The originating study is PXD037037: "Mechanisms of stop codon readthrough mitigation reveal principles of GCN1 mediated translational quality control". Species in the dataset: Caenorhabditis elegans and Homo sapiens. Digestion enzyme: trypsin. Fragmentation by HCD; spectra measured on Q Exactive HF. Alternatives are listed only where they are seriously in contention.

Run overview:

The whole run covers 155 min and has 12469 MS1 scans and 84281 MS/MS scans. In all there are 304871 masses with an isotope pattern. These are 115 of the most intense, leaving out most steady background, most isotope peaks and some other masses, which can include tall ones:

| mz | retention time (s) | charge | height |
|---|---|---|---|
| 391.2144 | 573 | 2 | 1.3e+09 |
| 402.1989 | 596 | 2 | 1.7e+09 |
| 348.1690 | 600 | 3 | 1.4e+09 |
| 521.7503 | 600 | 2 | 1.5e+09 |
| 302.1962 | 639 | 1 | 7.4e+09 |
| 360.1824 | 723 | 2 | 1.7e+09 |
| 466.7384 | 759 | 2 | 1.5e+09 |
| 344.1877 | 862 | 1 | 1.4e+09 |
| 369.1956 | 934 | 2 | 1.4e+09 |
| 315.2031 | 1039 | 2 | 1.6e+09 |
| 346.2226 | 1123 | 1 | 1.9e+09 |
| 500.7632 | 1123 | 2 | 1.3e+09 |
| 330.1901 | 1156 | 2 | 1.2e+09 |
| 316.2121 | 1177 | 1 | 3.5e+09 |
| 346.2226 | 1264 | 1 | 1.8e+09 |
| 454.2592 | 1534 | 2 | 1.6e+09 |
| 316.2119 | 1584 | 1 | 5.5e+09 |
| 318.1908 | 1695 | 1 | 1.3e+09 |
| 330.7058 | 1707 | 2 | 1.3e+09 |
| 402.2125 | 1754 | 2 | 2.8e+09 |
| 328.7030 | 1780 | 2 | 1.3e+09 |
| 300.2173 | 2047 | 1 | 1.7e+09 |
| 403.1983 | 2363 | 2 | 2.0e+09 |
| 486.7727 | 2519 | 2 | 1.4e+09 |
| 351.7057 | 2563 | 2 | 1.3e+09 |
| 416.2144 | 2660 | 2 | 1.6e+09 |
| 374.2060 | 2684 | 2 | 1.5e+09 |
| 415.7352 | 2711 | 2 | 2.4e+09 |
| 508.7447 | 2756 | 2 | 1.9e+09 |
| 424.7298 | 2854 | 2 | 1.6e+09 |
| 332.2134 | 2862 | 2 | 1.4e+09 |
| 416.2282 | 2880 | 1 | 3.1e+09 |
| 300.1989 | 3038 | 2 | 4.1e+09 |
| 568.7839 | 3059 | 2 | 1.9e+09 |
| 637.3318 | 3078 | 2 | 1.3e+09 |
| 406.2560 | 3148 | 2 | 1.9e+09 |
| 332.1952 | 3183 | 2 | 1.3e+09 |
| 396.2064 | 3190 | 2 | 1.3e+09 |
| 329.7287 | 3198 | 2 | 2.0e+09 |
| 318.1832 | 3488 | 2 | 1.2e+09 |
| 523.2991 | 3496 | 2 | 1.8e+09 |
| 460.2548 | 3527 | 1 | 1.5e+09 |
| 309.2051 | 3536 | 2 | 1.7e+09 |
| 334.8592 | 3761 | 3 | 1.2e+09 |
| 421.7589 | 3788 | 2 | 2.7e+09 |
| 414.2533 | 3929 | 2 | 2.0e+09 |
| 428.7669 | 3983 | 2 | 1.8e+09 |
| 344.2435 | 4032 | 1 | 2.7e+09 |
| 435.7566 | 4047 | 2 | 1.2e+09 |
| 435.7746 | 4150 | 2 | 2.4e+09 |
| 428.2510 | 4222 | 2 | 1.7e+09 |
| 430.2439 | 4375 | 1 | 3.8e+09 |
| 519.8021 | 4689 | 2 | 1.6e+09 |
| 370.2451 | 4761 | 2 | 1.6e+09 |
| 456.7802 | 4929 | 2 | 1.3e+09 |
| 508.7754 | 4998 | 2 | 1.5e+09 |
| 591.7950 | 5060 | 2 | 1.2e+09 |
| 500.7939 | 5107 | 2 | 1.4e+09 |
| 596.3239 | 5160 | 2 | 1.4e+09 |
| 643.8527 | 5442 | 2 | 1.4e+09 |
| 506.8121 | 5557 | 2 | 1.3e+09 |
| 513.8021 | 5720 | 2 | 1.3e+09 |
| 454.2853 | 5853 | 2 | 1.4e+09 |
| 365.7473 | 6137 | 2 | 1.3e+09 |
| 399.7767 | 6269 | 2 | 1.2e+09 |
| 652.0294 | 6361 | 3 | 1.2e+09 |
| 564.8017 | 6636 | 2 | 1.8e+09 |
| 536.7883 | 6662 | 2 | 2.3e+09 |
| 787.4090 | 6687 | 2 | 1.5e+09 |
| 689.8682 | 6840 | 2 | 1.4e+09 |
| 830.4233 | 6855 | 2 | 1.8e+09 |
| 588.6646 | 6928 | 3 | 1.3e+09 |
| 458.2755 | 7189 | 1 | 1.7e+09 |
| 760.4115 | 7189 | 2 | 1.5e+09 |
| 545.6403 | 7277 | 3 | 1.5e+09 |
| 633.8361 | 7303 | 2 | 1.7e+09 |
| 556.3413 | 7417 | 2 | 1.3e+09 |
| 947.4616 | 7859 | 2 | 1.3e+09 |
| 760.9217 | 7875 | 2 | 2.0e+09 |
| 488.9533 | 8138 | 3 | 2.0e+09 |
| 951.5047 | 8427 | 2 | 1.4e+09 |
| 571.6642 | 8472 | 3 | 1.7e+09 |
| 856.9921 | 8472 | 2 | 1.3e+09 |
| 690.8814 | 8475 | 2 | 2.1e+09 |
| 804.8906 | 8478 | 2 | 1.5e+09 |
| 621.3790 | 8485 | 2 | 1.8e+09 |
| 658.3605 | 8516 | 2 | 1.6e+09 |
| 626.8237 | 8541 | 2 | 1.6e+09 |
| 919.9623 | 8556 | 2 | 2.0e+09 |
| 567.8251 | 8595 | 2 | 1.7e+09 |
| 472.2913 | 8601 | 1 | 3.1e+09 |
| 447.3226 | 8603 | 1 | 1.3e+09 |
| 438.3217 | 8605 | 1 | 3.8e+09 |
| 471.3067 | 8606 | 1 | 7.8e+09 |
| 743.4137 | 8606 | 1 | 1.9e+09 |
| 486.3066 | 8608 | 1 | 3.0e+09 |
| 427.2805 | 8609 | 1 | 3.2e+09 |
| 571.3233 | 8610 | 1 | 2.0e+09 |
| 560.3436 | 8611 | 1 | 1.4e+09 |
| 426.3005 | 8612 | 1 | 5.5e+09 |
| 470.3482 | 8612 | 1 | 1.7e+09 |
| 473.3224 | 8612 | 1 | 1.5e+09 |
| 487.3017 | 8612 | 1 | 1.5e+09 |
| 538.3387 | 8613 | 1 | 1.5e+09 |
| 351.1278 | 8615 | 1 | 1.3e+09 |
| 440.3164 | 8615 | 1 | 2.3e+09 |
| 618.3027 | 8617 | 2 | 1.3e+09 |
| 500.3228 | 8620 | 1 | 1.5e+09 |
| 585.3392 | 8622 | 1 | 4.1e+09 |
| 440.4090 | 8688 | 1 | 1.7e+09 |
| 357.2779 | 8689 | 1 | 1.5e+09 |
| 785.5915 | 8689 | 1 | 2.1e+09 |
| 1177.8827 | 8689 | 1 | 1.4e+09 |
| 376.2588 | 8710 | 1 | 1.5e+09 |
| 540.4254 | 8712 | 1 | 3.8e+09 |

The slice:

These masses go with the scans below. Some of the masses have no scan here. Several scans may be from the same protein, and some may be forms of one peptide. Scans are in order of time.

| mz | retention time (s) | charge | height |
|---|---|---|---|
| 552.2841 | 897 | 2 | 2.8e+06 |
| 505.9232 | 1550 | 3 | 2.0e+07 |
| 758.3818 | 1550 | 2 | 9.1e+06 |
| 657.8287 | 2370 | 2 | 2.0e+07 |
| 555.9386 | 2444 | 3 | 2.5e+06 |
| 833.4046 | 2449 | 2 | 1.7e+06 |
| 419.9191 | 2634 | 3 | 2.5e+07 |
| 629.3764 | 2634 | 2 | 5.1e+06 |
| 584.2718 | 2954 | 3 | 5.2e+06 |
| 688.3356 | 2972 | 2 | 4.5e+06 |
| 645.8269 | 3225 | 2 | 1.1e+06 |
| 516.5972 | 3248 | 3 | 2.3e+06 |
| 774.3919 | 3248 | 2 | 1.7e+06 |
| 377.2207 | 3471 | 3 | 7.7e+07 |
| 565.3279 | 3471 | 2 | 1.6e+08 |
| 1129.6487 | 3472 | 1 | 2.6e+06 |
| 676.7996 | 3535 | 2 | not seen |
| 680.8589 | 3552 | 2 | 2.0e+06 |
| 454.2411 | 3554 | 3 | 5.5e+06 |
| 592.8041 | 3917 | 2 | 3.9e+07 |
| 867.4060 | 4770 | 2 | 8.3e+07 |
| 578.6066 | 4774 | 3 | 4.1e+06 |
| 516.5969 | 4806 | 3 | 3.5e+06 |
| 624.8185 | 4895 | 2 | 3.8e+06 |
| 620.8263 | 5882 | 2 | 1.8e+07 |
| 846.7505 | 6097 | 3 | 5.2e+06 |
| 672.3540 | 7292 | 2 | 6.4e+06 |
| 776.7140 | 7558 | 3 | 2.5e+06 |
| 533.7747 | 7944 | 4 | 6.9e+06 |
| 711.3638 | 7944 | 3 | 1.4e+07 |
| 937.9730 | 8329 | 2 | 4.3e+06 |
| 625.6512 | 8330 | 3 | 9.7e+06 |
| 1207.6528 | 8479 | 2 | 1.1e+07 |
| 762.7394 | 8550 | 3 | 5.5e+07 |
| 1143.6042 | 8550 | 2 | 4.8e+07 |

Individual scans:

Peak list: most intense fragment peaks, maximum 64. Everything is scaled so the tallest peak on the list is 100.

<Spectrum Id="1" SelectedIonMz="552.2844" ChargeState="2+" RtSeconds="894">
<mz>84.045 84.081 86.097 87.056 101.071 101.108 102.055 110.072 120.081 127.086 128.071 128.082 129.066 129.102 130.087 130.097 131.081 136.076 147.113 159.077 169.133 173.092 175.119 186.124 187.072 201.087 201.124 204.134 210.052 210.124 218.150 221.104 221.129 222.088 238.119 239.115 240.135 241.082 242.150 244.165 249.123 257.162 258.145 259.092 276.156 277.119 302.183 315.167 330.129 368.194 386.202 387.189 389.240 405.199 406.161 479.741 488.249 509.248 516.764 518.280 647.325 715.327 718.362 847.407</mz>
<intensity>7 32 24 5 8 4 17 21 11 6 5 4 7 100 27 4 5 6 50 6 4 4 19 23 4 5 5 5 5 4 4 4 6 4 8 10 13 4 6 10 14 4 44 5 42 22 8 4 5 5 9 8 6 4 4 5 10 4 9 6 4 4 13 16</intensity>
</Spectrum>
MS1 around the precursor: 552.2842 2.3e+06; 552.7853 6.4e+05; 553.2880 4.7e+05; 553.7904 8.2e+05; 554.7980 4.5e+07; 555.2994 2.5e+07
What each peak is:
147.113,y1+ +K
276.156,y2+ +E
389.240,y3+ +L
518.280,y4+ +E
647.325,y5+ +E
718.362,y6+ +A
847.407,y7+ +E
488.249,y8++ +K
516.764,y9++ +G
129.066,b2+ +AG
257.162,b3+ +K
386.202,b4+ +E
715.327,b7+ +AEE
129.102,y1-H2O+
130.087,y1-NH3+
258.145,y2-H2O+
479.741,y8-NH3++
240.135,b3-NH3+
368.194,b4-H2O+
101.071,a2+
173.092,int EA-CO
186.124,int GK
201.087,int EA
241.082,int EE-H2O
259.092,int EE
315.167,int GKE
330.129,int EAE
84.045,Imm-E-H2O
84.081,Imm-K-NH3
86.097,Imm-L/I
101.108,Imm-K
102.055,Imm-E
Ranked matches:
* AGKEAEELEK (high)

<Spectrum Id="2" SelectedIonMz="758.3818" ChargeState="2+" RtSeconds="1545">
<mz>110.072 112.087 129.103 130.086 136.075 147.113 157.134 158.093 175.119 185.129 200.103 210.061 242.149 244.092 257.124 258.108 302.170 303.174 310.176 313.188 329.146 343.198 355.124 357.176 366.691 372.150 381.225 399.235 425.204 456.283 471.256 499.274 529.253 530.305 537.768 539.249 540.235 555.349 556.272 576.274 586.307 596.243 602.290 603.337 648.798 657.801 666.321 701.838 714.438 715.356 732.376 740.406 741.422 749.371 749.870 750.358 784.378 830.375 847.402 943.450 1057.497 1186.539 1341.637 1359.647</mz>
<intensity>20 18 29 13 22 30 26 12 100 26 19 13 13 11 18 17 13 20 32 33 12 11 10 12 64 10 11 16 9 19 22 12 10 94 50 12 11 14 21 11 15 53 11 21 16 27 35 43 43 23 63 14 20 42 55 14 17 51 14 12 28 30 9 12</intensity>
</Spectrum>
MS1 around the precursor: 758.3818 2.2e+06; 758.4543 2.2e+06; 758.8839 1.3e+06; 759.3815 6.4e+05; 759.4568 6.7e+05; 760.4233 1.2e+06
What each peak is:
175.119,y1+ +R
303.174,y2+ +Q
603.337,y5+ +SGR
732.376,y6+ +E
366.691,y6++
847.402,y7+ +D
537.768,y9++ +NI
602.290,y10++ +E
666.321,y11++ +Q
701.838,y12++ +A
185.129,b2+ +IA
313.188,b3+ +Q
556.272,b5+ +EN
784.378,b7+ +ID
1341.637,b12+
158.093,y1-NH3+
499.274,y4-NH3+
586.307,y5-NH3+
715.356,y6-NH3+
830.375,y7-NH3+
529.253,y9-NH3++
1186.539,y10-NH3+
657.801,y11-NH3++
425.204,b4-NH3+
539.249,b5-NH3+
157.134,a2+
749.371,precursor-H2O++
749.870,precursor-NH3++
200.103,int AQ
244.092,int EN
258.108,int QE
329.146,int AQE
357.176,int ENI
372.150,int QEN
112.087,Imm-R-NH3
Ranked matches:
* IAQENIDESGRQR (high)

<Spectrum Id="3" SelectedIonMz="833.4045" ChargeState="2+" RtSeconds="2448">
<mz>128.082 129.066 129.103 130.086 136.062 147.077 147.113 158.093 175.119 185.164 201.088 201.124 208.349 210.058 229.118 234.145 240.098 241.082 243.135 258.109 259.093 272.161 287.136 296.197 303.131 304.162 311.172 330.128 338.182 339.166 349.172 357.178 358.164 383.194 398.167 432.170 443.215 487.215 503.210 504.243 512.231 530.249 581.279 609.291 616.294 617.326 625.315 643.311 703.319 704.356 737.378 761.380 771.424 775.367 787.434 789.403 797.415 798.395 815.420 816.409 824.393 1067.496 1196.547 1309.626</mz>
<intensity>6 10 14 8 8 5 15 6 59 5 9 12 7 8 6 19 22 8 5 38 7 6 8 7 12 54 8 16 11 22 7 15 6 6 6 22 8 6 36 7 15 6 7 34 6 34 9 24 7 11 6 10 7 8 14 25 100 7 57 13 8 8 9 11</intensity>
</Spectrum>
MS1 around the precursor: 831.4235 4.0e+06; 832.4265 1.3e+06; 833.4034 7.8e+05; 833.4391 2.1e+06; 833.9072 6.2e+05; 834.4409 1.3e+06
What each peak is:
147.113,y1+ +K
234.145,y2+ +S
349.172,y3+ +D
512.231,y4+ +Y
609.291,y5+ +P
737.378,y6+ +K
1067.496,y9+ +DQS
1196.547,y10+ +E
1309.626,y11+ +L
258.109,b2+ +EQ
357.178,b3+ +V
129.103,y1-H2O+
130.086,y1-NH3+
240.098,b2-H2O+
241.082,b2-NH3+
339.166,b3-H2O+
824.393,precursor-H2O++
504.243,int KPYD
Ranked matches:
* EQVLEDQSKPYDSK (high)

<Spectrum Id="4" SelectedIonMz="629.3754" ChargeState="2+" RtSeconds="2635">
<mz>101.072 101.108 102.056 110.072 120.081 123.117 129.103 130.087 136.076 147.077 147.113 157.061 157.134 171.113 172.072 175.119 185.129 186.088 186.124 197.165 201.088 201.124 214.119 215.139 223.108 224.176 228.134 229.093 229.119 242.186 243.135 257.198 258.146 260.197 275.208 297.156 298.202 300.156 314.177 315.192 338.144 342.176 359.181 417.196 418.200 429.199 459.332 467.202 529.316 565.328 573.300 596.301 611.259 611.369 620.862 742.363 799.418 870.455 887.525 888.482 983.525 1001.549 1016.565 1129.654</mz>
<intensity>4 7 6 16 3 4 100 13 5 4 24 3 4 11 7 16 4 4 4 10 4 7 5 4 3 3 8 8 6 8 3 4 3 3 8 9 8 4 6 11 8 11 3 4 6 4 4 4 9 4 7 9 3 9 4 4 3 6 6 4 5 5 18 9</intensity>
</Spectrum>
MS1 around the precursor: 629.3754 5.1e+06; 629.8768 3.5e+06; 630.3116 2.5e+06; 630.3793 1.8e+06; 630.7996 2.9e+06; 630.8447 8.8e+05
What each peak is:
147.113,y1+ +K
275.208,y2+ +K
459.332,y4+ +AL
887.525,y8+
1016.565,y9+ +E
1129.654,y10+ +I
565.328,y10++
242.186,b2+ +KI
799.418,b7+
870.455,b8+ +A
983.525,b9+ +L
129.103,y1-H2O+
130.087,y1-NH3+
257.198,y2-H2O+
224.176,b2-H2O+
101.108,a1+
620.862,precursor-NH3++
300.156,int AEV
429.199,int EAEV
102.056,Imm-E
Ranked matches:
* KIEAEVEALKK (high)

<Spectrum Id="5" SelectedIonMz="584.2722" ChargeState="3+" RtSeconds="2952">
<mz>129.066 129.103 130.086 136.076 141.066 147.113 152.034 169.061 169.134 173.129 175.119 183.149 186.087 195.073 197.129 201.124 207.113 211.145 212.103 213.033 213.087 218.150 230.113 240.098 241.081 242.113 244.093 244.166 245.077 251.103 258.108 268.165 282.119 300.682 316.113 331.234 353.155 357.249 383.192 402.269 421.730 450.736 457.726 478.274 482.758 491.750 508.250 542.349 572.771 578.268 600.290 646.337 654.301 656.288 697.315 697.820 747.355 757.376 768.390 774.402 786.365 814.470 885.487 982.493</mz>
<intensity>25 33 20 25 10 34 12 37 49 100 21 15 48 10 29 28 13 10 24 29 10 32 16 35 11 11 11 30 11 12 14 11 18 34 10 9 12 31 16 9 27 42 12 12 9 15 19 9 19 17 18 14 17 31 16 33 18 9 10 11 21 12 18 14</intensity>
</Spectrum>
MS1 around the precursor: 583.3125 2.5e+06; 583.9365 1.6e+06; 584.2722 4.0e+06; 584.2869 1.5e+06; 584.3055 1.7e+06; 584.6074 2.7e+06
What each peak is:
147.113,y1+ +K
218.150,y2+ +A
331.234,y3+ +I
402.269,y4+ +A
646.337,y6+ +DE
774.402,y7+ +Q
201.124,b2+ +SL
129.103,y1-H2O+
130.086,y1-NH3+
757.376,y7-NH3+
656.288,b6-CH4SO+
173.129,a2+
578.268,precursor-NH3+++
316.113,int DEA
Ranked matches:
* SLQDEM(+15.99)QQQDEAIAK as its M+1 isotope (high)

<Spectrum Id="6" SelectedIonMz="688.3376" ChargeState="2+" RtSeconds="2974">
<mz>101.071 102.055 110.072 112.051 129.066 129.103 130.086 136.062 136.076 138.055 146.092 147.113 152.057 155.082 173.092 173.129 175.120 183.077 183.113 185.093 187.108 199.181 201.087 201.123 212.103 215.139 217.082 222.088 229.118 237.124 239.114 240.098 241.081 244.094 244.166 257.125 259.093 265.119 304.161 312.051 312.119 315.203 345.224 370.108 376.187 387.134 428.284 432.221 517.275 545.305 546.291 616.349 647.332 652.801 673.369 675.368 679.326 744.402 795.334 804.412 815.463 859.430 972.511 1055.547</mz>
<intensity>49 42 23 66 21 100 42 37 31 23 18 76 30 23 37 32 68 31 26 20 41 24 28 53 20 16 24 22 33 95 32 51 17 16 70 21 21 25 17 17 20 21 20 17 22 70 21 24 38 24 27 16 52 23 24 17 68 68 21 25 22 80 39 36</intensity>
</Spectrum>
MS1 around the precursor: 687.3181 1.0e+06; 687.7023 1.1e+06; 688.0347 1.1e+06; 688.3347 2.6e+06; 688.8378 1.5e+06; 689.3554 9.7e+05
What each peak is:
147.113,y1+ +K
376.187,y3+ +ND
675.368,y5+ +K(+58.01)I
804.412,y6+ +E
201.087,b2+ +EA
129.103,y1-H2O+
130.086,y1-NH3+
183.077,b2-H2O+
312.119,b3-H2O+
102.055,a1+
173.092,a2+
679.326,precursor-H2O++
Ranked matches:
* EAEELEK(+58.01)INDK (low)

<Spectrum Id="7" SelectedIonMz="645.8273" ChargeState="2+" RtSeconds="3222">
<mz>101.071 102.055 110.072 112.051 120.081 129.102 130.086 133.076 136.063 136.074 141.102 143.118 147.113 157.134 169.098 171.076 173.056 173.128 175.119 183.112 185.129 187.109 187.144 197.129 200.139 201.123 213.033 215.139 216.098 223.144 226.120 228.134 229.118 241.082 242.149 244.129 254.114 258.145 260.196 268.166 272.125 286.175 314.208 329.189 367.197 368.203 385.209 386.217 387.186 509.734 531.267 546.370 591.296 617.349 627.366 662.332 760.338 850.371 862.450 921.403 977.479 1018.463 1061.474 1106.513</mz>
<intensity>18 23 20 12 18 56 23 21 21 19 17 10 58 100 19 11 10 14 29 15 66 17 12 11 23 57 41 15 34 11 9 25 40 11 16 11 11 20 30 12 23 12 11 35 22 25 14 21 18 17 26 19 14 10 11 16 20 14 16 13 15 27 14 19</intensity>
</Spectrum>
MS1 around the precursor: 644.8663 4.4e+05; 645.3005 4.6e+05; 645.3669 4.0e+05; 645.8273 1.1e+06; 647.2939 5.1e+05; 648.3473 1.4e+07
What each peak is:
147.113,y1+ +K
591.296,y4+ +K(+58.01)EE
662.332,y5+ +A
862.450,y7+ +SL
977.479,y8+ +D
1106.513,y9+ +E
185.129,b2+ +AL
129.102,y1-H2O+
130.086,y1-NH3+
258.145,y2-H2O+
387.186,y3-H2O+
157.134,a2+
286.175,a3+
102.055,Imm-E
Ranked matches:
* ALEDSLAK(+58.01)EEK (medium)

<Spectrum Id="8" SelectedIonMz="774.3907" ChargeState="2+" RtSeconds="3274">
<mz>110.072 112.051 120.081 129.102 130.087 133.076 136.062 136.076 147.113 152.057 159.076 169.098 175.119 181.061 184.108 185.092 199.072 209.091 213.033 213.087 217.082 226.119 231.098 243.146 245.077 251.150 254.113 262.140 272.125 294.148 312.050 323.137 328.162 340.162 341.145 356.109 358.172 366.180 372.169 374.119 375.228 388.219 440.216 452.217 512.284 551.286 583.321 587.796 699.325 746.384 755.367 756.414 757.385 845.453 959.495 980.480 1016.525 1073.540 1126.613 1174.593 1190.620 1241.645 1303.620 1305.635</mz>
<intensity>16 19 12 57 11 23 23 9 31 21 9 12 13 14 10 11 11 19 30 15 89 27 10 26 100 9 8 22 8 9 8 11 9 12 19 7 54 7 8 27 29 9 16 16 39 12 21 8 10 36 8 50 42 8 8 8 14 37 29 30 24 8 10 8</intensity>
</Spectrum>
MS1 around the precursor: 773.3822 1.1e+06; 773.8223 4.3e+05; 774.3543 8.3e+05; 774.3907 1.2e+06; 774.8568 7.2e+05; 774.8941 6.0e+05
What each peak is:
147.113,y1+ +K
294.148,y2+ +M(+15.99)
452.217,y4+ +SA
551.286,y5+ +V
980.480,y9+
1190.620,y11+ +PL
1305.635,y12+ +D
243.146,b2+ +NK
358.172,b3+ +D
129.102,y1-H2O+
130.087,y1-NH3+
388.219,y4-CH4SO+
1126.613,y11-CH4SO+
1241.645,y12-CH4SO+
226.119,b2-NH3+
340.162,b3-H2O+
341.145,b3-NH3+
Ranked matches:
* NKDPLNDTVVSAM(+15.99)K (high)
Likely interfering peptide: DEETGGNVYAHLDK (2+, m/z 774.35): b2+ 245.077, y2+ 262.140, b3+ 374.119, y4+ 512.284, y5+ 583.321, y6+ 746.384, y7+ 845.453, y8+ 959.495, y10+ 1073.540, y11+ 1174.593, y12+ 1303.620

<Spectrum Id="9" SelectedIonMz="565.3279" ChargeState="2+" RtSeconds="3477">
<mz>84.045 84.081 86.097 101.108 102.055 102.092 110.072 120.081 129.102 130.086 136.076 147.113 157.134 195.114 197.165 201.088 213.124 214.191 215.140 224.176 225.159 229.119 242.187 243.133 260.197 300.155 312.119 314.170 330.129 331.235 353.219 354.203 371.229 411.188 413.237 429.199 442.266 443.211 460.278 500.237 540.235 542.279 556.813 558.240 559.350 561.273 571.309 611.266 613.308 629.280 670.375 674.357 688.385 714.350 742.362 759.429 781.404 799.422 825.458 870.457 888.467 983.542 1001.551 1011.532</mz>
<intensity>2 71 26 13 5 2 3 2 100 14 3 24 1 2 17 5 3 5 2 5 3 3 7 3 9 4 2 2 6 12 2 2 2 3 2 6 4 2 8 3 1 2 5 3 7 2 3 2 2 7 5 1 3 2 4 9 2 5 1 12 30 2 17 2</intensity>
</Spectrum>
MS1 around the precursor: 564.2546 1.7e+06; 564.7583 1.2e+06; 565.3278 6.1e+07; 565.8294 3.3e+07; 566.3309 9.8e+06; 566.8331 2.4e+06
Relative to scan 4, the neutral mass is about 128.10 Da lighter. Shared peaks include scan 4's b2+, b7+, b8+, b9+ and y1+. Shifted by that mass: scan 4's y4+ to 331.235 (y3+ here), y8+ to 759.429 (y7+ here), y9+ to 888.467 (y8+ here), y10+ to 1001.551 (y9+ here).
What each peak is:
147.113,y1+ +K
260.197,y2+ +L
331.235,y3+ +A
460.278,y4+ +E
559.350,y5+ +V
688.385,y6+ +E
759.429,y7+ +A
888.467,y8+ +E
1001.551,y9+ +I
242.187,b2+ +KI
371.229,b3+ +E
442.266,b4+ +A
571.309,b5+ +E
670.375,b6+ +V
799.422,b7+ +E
870.457,b8+ +A
983.542,b9+ +L
129.102,y1-H2O+
130.086,y1-NH3+
224.176,b2-H2O+
225.159,b2-NH3+
353.219,b3-H2O+
354.203,b3-NH3+
781.404,b7-H2O+
101.108,a1+
214.191,a2+
556.813,precursor-NH3++
201.088,int EA
215.140,int IE-CO
229.119,int EV
243.133,int IE
300.155,int AEV
312.119,int EAE-H2O
314.170,int IEA
330.129,int EAE
413.237,int VEAL
429.199,int EAEV
443.211,int IEAE
84.045,Imm-E-H2O
84.081,Imm-K-NH3
86.097,Imm-L/I
102.055,Imm-E
Ranked matches:
* KIEAEVEALK (high)

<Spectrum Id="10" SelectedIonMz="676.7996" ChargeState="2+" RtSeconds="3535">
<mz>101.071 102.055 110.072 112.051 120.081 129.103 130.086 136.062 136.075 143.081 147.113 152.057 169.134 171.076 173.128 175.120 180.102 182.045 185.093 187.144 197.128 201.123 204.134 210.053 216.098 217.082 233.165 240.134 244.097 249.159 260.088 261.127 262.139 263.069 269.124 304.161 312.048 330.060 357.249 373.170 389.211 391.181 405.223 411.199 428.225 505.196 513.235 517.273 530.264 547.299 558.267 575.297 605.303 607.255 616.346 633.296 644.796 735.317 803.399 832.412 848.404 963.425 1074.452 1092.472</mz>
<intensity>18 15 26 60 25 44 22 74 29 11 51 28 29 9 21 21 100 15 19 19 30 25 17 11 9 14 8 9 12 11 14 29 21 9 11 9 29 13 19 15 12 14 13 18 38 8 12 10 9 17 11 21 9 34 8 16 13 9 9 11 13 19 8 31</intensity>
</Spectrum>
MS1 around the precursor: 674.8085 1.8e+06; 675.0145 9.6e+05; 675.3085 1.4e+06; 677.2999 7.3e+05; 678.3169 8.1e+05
What each peak is:
147.113,y1+ +K
262.139,y2+ +D
391.181,y3+ +E
607.255,y5+ +SE
735.317,y6+ +Q
848.404,y7+ +L
963.425,y8+ +D
1092.472,y9+ +E
261.127,b2+ +LM(+15.99)
505.196,b4+ +ED
129.103,y1-H2O+
130.086,y1-NH3+
373.170,y3-H2O+
1074.452,y9-H2O+
197.128,b2-CH4SO+
644.796,precursor-CH4SO++
101.071,Imm-Q
102.055,Imm-E
Ranked matches:
* LM(+15.99)EDLQSEEDK (high)

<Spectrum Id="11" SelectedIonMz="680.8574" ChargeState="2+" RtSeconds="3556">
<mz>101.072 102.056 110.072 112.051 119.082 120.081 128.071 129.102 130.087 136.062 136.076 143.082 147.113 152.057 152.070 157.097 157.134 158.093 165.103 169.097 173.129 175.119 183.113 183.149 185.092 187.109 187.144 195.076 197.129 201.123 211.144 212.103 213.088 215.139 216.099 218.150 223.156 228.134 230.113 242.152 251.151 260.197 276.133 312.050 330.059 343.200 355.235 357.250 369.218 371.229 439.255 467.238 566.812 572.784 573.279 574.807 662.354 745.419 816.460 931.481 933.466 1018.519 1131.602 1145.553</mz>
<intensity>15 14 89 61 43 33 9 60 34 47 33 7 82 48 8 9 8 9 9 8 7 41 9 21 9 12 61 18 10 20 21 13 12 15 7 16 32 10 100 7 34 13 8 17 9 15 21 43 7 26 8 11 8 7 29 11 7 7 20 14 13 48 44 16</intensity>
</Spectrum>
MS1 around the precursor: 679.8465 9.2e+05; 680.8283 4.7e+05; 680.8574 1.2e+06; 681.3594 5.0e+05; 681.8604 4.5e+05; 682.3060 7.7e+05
What each peak is:
147.113,y1+ +K
218.150,y2+ +A
745.419,y6+
816.460,y7+ +A
931.481,y8+ +D
1018.519,y9+ +S
1131.602,y10+ +L
230.113,b2+ +TQ
343.200,b3+ +L
129.102,y1-H2O+
130.087,y1-NH3+
201.123,y2-NH3+
212.103,b2-H2O+
213.088,b2-NH3+
101.072,Imm-Q
102.056,Imm-E
Ranked matches:
* TQLSDAEERLAK (high)

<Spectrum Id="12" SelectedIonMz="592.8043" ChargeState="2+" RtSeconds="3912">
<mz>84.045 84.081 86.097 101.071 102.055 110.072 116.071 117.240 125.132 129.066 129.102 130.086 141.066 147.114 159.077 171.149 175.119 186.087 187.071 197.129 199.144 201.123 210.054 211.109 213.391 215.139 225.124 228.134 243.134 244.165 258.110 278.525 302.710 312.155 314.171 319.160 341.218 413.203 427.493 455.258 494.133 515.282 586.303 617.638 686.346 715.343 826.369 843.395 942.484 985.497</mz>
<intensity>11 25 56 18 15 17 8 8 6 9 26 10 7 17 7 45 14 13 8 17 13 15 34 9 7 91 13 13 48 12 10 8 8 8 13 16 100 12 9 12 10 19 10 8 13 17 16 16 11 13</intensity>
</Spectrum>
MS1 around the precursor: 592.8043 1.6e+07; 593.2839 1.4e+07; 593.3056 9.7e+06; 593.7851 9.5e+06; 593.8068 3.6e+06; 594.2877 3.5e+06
What each peak is:
147.114,y1+ +K
244.165,y2+ +P
341.218,y3+ +P
455.258,y4+ +N
586.303,y5+ +M
715.343,y6+ +E
843.395,y7+ +Q
942.484,y8+ +V
243.134,b2+ +EL
129.102,y1-H2O+
130.086,y1-NH3+
413.203,y7-H2O++
225.124,b2-H2O+
826.369,b7-H2O+
102.055,a1+
215.139,a2+
228.134,int VQ
258.110,int QE
84.045,Imm-E-H2O
84.081,Imm-K-NH3
86.097,Imm-L/I
101.071,Imm-Q
Ranked matches:
* ELVQEMNPPK (high)

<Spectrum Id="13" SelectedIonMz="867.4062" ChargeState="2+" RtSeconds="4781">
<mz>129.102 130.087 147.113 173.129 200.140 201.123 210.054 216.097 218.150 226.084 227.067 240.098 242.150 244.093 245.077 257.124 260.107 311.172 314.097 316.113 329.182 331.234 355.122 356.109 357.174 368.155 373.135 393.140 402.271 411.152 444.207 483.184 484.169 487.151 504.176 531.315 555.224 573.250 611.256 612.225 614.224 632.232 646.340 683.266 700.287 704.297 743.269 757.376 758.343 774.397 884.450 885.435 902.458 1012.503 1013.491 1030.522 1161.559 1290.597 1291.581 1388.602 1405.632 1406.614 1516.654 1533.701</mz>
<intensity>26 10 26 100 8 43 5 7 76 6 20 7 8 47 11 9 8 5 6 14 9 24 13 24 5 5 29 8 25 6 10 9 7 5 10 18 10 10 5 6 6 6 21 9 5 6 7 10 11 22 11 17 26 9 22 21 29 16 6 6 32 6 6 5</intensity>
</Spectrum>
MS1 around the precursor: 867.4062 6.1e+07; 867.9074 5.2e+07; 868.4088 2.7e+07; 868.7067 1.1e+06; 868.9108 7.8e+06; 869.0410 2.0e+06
What each peak is:
147.113,y1+ +K
218.150,y2+ +A
331.234,y3+ +I
402.271,y4+ +A
531.315,y5+ +E
646.340,y6+ +D
774.397,y7+ +Q
902.458,y8+ +Q
1030.522,y9+ +Q
1161.559,y10+ +M
1290.597,y11+ +E
1405.632,y12+ +D
1533.701,y13+ +Q
201.123,b2+ +SL
329.182,b3+ +Q
444.207,b4+ +D
573.250,b5+ +E
704.297,b6+ +M
1516.654,b13+
129.102,y1-H2O+
130.087,y1-NH3+
200.140,y2-H2O+
757.376,y7-NH3+
884.450,y8-H2O+
885.435,y8-NH3+
1012.503,y9-H2O+
1013.491,y9-NH3+
1388.602,y12-NH3+
758.343,y13-H2O++
311.172,b3-H2O+
173.129,a2+
216.097,int QD-CO
227.067,int DE-H2O
242.150,int LQ
244.093,int QD
245.077,int DE
257.124,int QQ
260.107,int MQ
316.113,int DEA
357.174,int LQD
373.135,int QDE
504.176,int QDEM
Ranked matches:
* SLQDEMQQQDEAIAK (high)

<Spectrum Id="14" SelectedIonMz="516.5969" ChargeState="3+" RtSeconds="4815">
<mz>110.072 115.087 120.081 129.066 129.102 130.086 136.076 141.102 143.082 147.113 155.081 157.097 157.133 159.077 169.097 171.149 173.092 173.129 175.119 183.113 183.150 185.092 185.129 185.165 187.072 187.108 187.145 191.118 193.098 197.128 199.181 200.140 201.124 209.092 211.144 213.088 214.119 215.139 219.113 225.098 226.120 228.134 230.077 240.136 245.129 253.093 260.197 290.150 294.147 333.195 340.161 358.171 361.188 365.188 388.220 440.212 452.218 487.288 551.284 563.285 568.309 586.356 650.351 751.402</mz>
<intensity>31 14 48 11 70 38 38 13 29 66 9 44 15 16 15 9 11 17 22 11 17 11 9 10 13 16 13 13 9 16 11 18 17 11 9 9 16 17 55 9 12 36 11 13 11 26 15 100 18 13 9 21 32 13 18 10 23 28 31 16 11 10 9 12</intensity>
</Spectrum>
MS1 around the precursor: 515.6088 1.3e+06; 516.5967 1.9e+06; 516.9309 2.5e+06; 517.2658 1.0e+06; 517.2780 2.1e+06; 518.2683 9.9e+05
The same neutral mass as scan 8, at another charge, but 26 min later. The peaks in common include scan 8's b3+, y1+, y2+, y4+ and y5+.
What each peak is:
147.113,y1+ +K
294.147,y2+ +M(+15.99)
365.188,y3+ +A
452.218,y4+ +S
551.284,y5+ +V
650.351,y6+ +V
751.402,y7+ +T
358.171,b3+ +NKD
568.309,b5+ +PL
129.102,y1-H2O+
130.086,y1-NH3+
388.220,y4-CH4SO+
487.288,y5-CH4SO+
586.356,y6-CH4SO+
226.120,b2-NH3+
340.161,b3-H2O+
219.113,b4-H2O++
440.212,int DPLN
Ranked matches:
* NKDPLNDTVVSAM(+15.99)K (high)

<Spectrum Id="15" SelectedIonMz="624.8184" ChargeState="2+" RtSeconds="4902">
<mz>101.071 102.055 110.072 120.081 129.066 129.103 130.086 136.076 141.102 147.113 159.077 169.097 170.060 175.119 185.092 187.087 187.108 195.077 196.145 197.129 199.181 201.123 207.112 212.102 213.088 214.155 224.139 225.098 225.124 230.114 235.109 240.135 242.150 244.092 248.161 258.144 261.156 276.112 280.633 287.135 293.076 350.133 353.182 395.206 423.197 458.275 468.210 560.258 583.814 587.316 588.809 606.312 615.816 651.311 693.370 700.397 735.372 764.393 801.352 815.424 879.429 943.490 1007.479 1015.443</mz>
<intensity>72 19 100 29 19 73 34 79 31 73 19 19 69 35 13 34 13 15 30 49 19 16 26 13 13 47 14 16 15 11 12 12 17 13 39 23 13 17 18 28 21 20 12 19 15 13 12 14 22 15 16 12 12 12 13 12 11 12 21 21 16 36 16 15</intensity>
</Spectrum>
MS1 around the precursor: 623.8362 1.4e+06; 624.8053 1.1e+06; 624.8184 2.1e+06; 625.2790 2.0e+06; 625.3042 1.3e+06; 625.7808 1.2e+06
What each peak is:
175.119,y1+ +R
651.311,y5+
764.393,y6+ +L
879.429,y7+ +D
1007.479,y8+ +Q
242.150,b2+ +QI
458.275,y4-CH4SO+
587.316,y5-CH4SO+
700.397,y6-CH4SO+
815.424,y7-CH4SO+
943.490,y8-CH4SO+
224.139,b2-H2O+
225.124,b2-NH3+
353.182,b3-NH3+
468.210,b4-NH3+
101.071,a1+
214.155,a2+
615.816,precursor-H2O++
102.055,Imm-E
Ranked matches:
* QIQDLEM(+15.99)SLR (high)

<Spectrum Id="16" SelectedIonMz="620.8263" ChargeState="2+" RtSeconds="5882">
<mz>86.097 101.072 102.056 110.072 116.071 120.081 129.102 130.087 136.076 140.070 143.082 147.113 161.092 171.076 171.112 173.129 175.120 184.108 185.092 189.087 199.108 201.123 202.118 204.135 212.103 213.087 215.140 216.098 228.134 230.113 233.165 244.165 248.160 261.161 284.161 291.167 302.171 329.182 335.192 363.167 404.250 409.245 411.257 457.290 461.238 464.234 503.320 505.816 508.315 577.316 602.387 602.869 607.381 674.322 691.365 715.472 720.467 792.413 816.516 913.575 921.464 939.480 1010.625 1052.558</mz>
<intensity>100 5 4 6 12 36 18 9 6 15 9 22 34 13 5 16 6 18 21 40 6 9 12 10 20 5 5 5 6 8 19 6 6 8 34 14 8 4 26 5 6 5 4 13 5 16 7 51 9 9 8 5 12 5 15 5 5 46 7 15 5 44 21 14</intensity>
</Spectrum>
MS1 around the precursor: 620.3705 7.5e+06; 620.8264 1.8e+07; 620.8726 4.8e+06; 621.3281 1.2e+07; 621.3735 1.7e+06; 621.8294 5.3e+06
What each peak is:
147.113,y1+ +K
248.160,y2+ +T
335.192,y3+ +S
464.234,y4+ +E
577.316,y5+ +L
691.365,y6+ +N
792.413,y7+ +T
939.480,y8+ +F
1052.558,y9+ +L
189.087,b2+ +TS
302.171,b3+ +L
129.102,y1-H2O+
130.087,y1-NH3+
921.464,y8-H2O+
461.238,y8-H2O++
171.076,b2-H2O+
284.161,b3-H2O+
161.092,a2+
173.129,int SL-CO
201.123,int SL
216.098,int TN
228.134,int NL
233.165,int LF-CO
261.161,int LF
329.182,int TNL
363.167,int FTN
86.097,Imm-L/I
102.056,Imm-E
120.081,Imm-F
Ranked matches:
* TSLFTNLESTK (high)

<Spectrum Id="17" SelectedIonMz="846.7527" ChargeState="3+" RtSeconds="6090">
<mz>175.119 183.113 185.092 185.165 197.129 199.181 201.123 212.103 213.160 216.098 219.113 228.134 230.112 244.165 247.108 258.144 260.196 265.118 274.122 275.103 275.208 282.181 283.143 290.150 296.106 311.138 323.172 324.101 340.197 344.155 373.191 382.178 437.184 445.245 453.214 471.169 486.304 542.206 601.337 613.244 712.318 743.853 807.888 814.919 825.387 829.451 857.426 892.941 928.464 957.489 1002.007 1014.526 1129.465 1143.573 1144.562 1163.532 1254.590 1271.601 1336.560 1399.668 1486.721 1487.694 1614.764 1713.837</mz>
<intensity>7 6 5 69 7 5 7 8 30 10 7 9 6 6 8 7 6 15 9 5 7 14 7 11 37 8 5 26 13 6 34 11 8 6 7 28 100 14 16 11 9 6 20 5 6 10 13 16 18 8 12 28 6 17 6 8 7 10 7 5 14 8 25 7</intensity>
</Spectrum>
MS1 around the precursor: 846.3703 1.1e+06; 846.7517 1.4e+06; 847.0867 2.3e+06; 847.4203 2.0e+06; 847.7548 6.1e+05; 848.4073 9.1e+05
What each peak is:
275.208,y2+ +KK
486.304,y4+ +PN
601.337,y5+ +D
829.451,y7+ +EV
957.489,y9+ +GA
1014.526,y10+ +G
1143.573,y11+ +E
1271.601,y12+ +Q
1399.668,y13+ +Q
1486.721,y14+ +S
743.853,y14++
1614.764,y16+ +GA
807.888,y16++
1713.837,y17+ +V
857.426,y17++
892.941,y18++ +A
928.464,y19++ +A
1002.007,y20++ +F
1163.532,y22++ +C(+57.02)Y
213.160,b2+ +VI
373.191,b3+ +C(+57.02)
825.387,b7+
1254.590,y12-NH3+
185.165,a2+
212.103,int PN
216.098,int SQ
219.113,int FA
228.134,int AVG
274.122,int IC(+57.02)
283.143,int YF-CO
290.150,int FAA
296.106,int C(+57.02)Y-CO
311.138,int YF
324.101,int C(+57.02)Y
340.197,int PNK
344.155,int SQQ
382.178,int YFA
437.184,int IC(+57.02)Y
453.214,int YFAA
471.169,int C(+57.02)YF
542.206,int C(+57.02)YFA
Ranked matches:
* VIC(+57.02)YFAAVGASQQEGGAEVDPNKK (high)

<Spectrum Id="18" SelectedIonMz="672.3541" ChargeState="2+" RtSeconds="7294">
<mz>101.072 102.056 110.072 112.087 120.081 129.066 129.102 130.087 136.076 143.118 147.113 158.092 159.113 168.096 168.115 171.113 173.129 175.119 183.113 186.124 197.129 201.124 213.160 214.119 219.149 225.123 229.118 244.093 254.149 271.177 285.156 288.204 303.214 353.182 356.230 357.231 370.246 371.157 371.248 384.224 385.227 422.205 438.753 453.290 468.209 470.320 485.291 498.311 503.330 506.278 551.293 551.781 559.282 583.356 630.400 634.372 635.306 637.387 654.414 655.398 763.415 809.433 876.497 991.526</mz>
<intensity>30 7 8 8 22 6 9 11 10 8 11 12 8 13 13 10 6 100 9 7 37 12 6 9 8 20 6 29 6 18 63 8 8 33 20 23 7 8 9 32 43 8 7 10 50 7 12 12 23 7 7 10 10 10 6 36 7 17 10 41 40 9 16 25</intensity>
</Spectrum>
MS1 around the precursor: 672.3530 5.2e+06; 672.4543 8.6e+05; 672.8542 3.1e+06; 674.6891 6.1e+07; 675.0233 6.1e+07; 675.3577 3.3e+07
What each peak is:
147.113,y1+ +K
303.214,y2+ +R
503.330,y4+ +SL
634.372,y5+ +M
763.415,y6+ +E
876.497,y7+ +L
438.753,y7++
991.526,y8+ +D
225.123,b2+ +(-17.03)-QI
353.182,b3+ +Q
468.209,b4+ +D
129.102,y1-H2O+
130.087,y1-NH3+
551.293,y9-H2O++
551.781,y9-NH3++
197.129,a2+
101.072,Imm-Q
102.056,Imm-E
112.087,Imm-R-NH3
Ranked matches:
* (-17.03)-QIQDLEMSLRK (high)

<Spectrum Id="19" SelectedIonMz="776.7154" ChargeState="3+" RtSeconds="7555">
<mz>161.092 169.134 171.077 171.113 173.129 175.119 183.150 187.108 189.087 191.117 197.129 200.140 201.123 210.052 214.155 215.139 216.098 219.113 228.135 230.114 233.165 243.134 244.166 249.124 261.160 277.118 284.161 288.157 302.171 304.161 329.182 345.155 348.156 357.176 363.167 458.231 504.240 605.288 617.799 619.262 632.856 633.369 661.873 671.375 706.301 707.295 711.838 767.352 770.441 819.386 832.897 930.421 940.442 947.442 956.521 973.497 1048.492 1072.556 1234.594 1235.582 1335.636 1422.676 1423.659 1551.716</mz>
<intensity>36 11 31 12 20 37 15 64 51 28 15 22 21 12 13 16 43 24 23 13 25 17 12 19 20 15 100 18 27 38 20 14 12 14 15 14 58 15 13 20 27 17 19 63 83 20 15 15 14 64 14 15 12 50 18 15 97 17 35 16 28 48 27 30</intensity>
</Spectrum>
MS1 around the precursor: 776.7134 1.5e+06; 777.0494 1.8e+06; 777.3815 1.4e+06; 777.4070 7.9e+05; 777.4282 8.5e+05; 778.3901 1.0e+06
Compared with scan 16, this peptide measures about 1087.49 Da heavier. Recurring here: scan 16's b2+ and b3+. Shifted by that mass: scan 16's y1+ to 1234.594 (y10+ here), y2+ to 1335.636 (y11+ here), y3+ to 1422.676 (y12+ here), y4+ to 1551.716 (y13+ here).
What each peak is:
175.119,y1+ +R
304.161,y2+ +E
504.240,y4+ +AE
619.262,y5+ +D
706.301,y6+ +S
819.386,y7+ +L
947.442,y8+ +Q
1048.492,y9+ +T
1234.594,y10+ +K(+58.01)
617.799,y10++
1335.636,y11+ +T
1422.676,y12+ +S
711.838,y12++
1551.716,y13+ +E
832.897,y14++ +L
940.442,y16++ +TN
189.087,b2+ +TS
302.171,b3+ +L
930.421,y8-NH3+
767.352,y13-H2O++
171.077,b2-H2O+
284.161,b3-H2O+
161.092,a2+
173.129,int SL-CO
200.140,int NL-CO
201.123,int SL
215.139,int LE-CO
216.098,int TN
228.135,int NL
230.114,int TQ
233.165,int LF-CO
243.134,int LE
249.124,int FT
261.160,int LF
288.157,int TK(+58.01)
329.182,int TNL
345.155,int FTN-H2O
357.176,int NLE
363.167,int FTN
Ranked matches:
* TSLFTNLESTK(+58.01)TQLSDAEER (medium)

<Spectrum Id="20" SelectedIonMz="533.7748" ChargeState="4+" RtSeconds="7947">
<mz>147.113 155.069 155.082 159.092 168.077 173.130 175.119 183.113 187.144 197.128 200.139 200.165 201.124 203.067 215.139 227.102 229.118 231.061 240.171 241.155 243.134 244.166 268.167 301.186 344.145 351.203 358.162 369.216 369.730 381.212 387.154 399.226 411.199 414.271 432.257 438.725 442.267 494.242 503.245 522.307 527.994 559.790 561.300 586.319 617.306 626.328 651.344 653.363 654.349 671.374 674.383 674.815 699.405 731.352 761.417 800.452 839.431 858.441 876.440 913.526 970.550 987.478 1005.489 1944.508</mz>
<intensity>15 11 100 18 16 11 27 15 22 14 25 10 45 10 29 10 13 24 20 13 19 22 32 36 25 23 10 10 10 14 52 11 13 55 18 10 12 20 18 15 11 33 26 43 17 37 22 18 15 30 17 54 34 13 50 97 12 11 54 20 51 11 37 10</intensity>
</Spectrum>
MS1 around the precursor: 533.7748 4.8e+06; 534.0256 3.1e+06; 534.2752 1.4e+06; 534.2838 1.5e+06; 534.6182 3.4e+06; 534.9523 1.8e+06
What each peak is:
147.113,y1+ +K
432.257,y3+ +RE
561.300,y4+ +E
674.383,y5+ +L
761.417,y6+ +S
381.212,y6++
876.440,y7+ +D
438.725,y7++
1005.489,y8+ +E
503.245,y8++
559.790,y9++ +L
617.306,y10++ +D
674.815,y11++ +D
731.352,y12++ +L
200.139,b2+ +AK
442.267,b4+ +LE
671.374,b6+ +QT
858.441,y7-H2O+
987.478,y8-H2O+
494.242,y8-H2O++
183.113,b2-NH3+
653.363,b6-H2O+
654.349,b6-NH3+
414.271,a4+
344.145,int LDD
358.162,int DLE
Ranked matches:
* AKLEQTLDDLEDSLEREK (high)

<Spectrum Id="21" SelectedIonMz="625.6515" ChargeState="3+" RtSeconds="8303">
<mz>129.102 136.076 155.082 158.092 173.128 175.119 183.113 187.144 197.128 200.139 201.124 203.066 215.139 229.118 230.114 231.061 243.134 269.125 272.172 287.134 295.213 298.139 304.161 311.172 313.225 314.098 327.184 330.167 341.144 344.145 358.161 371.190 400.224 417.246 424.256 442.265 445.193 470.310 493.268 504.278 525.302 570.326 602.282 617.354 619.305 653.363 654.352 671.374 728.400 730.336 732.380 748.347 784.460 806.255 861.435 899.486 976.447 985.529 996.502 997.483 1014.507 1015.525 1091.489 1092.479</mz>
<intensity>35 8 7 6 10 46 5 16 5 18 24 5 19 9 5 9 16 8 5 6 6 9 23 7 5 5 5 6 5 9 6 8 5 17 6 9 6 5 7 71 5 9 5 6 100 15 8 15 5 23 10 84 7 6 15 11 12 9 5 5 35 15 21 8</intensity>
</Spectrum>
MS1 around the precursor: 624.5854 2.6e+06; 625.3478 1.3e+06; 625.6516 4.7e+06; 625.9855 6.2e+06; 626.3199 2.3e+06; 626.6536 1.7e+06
Compared with scan 20, this peptide measures about 257.14 Da lighter. Shared peaks include that scan's b2+, b4+ and b6+. Moved by the same mass: that scan's y3+ to 175.119 (y1+ here), y4+ to 304.161 (y2+ here), y5+ to 417.246 (y3+ here), y6+ to 504.278 (y4+ here), y7+ to 619.305 (y5+ here).
What each peak is:
175.119,y1+ +R
304.161,y2+ +E
417.246,y3+ +L
504.278,y4+ +S
619.305,y5+ +D
748.347,y6+ +E
861.435,y7+ +L
976.447,y8+ +D
1091.489,y9+ +D
200.139,b2+ +AK
313.225,b3+ +L
442.265,b4+ +E
570.326,b5+ +Q
671.374,b6+ +T
784.460,b7+ +L
899.486,b8+ +D
1014.507,b9+ +D
158.092,y1-NH3+
287.134,y2-NH3+
400.224,y3-NH3+
602.282,y5-NH3+
730.336,y6-H2O+
183.113,b2-NH3+
295.213,b3-H2O+
424.256,b4-H2O+
653.363,b6-H2O+
654.352,b6-NH3+
327.184,b6-H2O++
996.502,b9-H2O+
997.483,b9-NH3+
173.128,int SL-CO
187.144,int TL-CO
197.128,int TL-H2O
201.124,int SL
203.066,int DS
215.139,int TL
229.118,int LD
230.114,int QT
231.061,int DD
243.134,int LE
330.167,int TLD
344.145,int LDD
358.161,int DLE
371.190,int LEQ
445.193,int TLDD
Ranked matches:
* AKLEQTLDDLEDSLER (high)

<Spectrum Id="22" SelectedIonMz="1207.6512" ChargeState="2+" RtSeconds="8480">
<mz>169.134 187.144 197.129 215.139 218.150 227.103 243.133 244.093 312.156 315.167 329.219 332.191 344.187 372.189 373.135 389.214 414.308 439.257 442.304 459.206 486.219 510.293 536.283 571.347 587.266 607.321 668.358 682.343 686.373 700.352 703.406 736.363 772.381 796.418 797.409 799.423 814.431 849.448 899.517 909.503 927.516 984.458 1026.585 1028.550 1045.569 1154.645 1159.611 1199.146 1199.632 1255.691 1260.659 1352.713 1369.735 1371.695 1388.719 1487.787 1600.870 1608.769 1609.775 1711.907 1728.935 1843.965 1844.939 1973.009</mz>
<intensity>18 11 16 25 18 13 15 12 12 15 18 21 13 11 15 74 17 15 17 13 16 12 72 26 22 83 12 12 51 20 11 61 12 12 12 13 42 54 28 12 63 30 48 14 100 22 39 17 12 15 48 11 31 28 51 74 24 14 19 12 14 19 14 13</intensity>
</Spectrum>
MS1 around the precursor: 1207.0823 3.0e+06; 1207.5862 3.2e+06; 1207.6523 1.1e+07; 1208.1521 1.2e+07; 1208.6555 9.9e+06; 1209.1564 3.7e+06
What each peak is:
218.150,y2+ +AK
332.191,y3+ +N
389.214,y4+ +G
536.283,y5+ +F
607.321,y6+ +A
736.363,y7+ +E
849.448,y8+ +L
1045.569,y10+ +PV
1159.611,y11+ +N
1260.659,y12+ +T
1388.719,y13+ +Q
1487.787,y14+ +V
1600.870,y15+ +I
1728.935,y16+ +Q
1843.965,y17+ +D
1973.009,y18+ +E
329.219,b3+ +KVT
442.304,b4+ +L
571.347,b5+ +E
686.373,b6+ +D
814.431,b7+ +Q
927.516,b8+ +I
1026.585,b9+ +V
1154.645,b10+ +Q
1255.691,b11+ +T
1369.735,b12+ +N
315.167,y3-NH3+
372.189,y4-NH3+
1028.550,y10-NH3+
1371.695,y13-NH3+
1711.907,y16-NH3+
668.358,b6-H2O+
796.418,b7-H2O+
797.409,b7-NH3+
909.503,b8-H2O+
1352.713,b12-NH3+
414.308,a4+
899.517,a8+
1199.146,precursor-NH3++
169.134,int PV-CO
187.144,int TL-CO
197.129,int PV
215.139,int TL
243.133,int LE
244.093,int DQ
373.135,int EDQ
439.257,int PVLE
459.206,int TLED
486.219,int LEDQ
510.293,int PVLEA
Ranked matches:
* KVTLEDQIVQTNPVLEAFGNAK (high)

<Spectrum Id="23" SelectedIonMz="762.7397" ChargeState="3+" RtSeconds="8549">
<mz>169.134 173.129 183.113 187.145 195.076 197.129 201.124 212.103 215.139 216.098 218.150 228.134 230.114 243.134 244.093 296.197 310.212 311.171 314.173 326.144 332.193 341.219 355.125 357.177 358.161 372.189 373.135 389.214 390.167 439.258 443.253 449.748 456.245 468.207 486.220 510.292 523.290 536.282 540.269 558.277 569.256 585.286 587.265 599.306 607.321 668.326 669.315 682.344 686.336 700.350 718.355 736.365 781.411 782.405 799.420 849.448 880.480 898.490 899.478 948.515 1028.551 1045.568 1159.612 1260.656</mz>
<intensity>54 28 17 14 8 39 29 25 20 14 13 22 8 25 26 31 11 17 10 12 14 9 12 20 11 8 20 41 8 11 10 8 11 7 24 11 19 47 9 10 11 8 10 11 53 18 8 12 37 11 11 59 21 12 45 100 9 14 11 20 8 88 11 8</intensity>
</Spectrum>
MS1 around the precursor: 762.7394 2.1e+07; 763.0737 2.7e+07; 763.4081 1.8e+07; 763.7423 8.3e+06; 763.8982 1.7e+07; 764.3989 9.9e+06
Relative to scan 22, the neutral mass is about 128.09 Da lighter. Recurring here: scan 22's y4+, y5+, y6+, y7+, y8+, y10+, y11+ and y12+. Shifted by that mass: scan 22's b3+ to 201.124 (b2+ here), b5+ to 443.253 (b4+ here), b6+ to 558.277 (b5+ here), b7+ to 686.336 (b6+ here), b8+ to 799.420 (b7+ here).
What each peak is:
218.150,y2+ +AK
332.193,y3+ +N
389.214,y4+ +G
536.282,y5+ +F
607.321,y6+ +A
736.365,y7+ +E
849.448,y8+ +L
948.515,y9+ +V
1045.568,y10+ +P
523.290,y10++
1159.612,y11+ +N
1260.656,y12+ +T
201.124,b2+ +VT
443.253,b4+ +LE
558.277,b5+ +D
686.336,b6+ +Q
799.420,b7+ +I
898.490,b8+ +V
372.189,y4-NH3+
718.355,y7-H2O+
1028.551,y10-NH3+
183.113,b2-H2O+
296.197,b3-H2O+
540.269,b5-H2O+
668.326,b6-H2O+
669.315,b6-NH3+
781.411,b7-H2O+
880.480,b8-H2O+
173.129,a2+
169.134,int PV-CO
187.145,int TL-CO
197.129,int PV
212.103,int NP
215.139,int TL
216.098,int TN
228.134,int VQ
230.114,int QT
243.134,int LE
244.093,int DQ
310.212,int PVL
311.171,int NPV
314.173,int LEA
341.219,int QIV
355.125,int EDQ-H2O
357.177,int DQI
358.161,int LED
373.135,int EDQ
439.258,int PVLE
456.245,int DQIV
486.220,int LEDQ
510.292,int PVLEA
Ranked matches:
* VTLEDQIVQTNPVLEAFGNAK (high)

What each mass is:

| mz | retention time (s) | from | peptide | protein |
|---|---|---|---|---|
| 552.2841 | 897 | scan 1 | AGKEAEELEK | unc-54 |
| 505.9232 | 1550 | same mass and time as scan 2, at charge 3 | IAQENIDESGRQR | unc-54 |
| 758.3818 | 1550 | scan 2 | IAQENIDESGRQR | unc-54 |
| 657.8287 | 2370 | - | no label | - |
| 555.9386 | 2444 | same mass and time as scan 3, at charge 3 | EQVLEDQSKPYDSK | unc-54 |
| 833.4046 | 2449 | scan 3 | EQVLEDQSKPYDSK | unc-54 |
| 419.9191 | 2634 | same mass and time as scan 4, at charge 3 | KIEAEVEALKK | unc-54 |
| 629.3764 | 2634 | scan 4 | KIEAEVEALKK | unc-54 |
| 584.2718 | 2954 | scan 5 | SLQDEM(+15.99)QQQDEAIAK as its M+1 isotope | unc-54 |
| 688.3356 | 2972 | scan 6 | EAEELEK(+58.01)INDK (uncertain) | unc-54, if the peptide is right |
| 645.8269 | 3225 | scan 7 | ALEDSLAK(+58.01)EEK (uncertain) | unc-54, if the peptide is right |
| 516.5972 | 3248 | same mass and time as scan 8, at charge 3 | NKDPLNDTVVSAM(+15.99)K | unc-54 |
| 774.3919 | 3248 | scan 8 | NKDPLNDTVVSAM(+15.99)K | unc-54 |
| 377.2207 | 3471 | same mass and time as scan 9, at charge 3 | KIEAEVEALK | unc-54 |
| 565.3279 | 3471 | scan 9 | KIEAEVEALK | unc-54 |
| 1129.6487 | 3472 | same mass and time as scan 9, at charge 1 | KIEAEVEALK | unc-54 |
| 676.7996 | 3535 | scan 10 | LM(+15.99)EDLQSEEDK | unc-54 |
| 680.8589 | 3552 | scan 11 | TQLSDAEERLAK | unc-54 |
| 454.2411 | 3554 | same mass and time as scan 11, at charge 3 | TQLSDAEERLAK | unc-54 |
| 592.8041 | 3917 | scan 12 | ELVQEMNPPK | unc-54 |
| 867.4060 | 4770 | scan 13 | SLQDEMQQQDEAIAK | unc-54 |
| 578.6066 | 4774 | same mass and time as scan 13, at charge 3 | SLQDEMQQQDEAIAK | unc-54 |
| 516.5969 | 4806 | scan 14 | NKDPLNDTVVSAM(+15.99)K | unc-54 |
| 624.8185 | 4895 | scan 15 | QIQDLEM(+15.99)SLR | unc-54 |
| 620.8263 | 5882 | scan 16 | TSLFTNLESTK | unc-54 |
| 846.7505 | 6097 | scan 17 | VIC(+57.02)YFAAVGASQQEGGAEVDPNKK | unc-54 |
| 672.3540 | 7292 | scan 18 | (-17.03)-QIQDLEMSLRK | unc-54 |
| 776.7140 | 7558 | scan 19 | TSLFTNLESTK(+58.01)TQLSDAEER (uncertain) | unc-54, if the peptide is right |
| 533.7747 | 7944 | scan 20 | AKLEQTLDDLEDSLEREK | unc-54 |
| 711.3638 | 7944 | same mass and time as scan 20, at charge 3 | AKLEQTLDDLEDSLEREK | unc-54 |
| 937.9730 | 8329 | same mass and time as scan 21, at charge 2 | AKLEQTLDDLEDSLER | unc-54 |
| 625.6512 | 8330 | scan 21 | AKLEQTLDDLEDSLER | unc-54 |
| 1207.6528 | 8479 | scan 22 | KVTLEDQIVQTNPVLEAFGNAK | unc-54 (or a close relative) |
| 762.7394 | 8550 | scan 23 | VTLEDQIVQTNPVLEAFGNAK | unc-54 (or a close relative) |
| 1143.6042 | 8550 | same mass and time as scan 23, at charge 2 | VTLEDQIVQTNPVLEAFGNAK | unc-54 (or a close relative) |

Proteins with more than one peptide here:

- Scans 1, 2, 3, 4, 5, 8, 9, 10, 11, 12, 13, 14, 15, 16, 17, 18, 20, 21, 22 and 23: 18 peptides of Myosin-4 (unc-54, P02566). These scans cover residues 17-30, 70-79, 187-232, 597-610, 851-860, 894-916, 951-972, 986-1000, 1015-1025, 1034-1051 and 1070-1082 of its 1963 residues. 2 of the peptides could also come from a close relative. Scans 6, 7 and 19 may belong here too.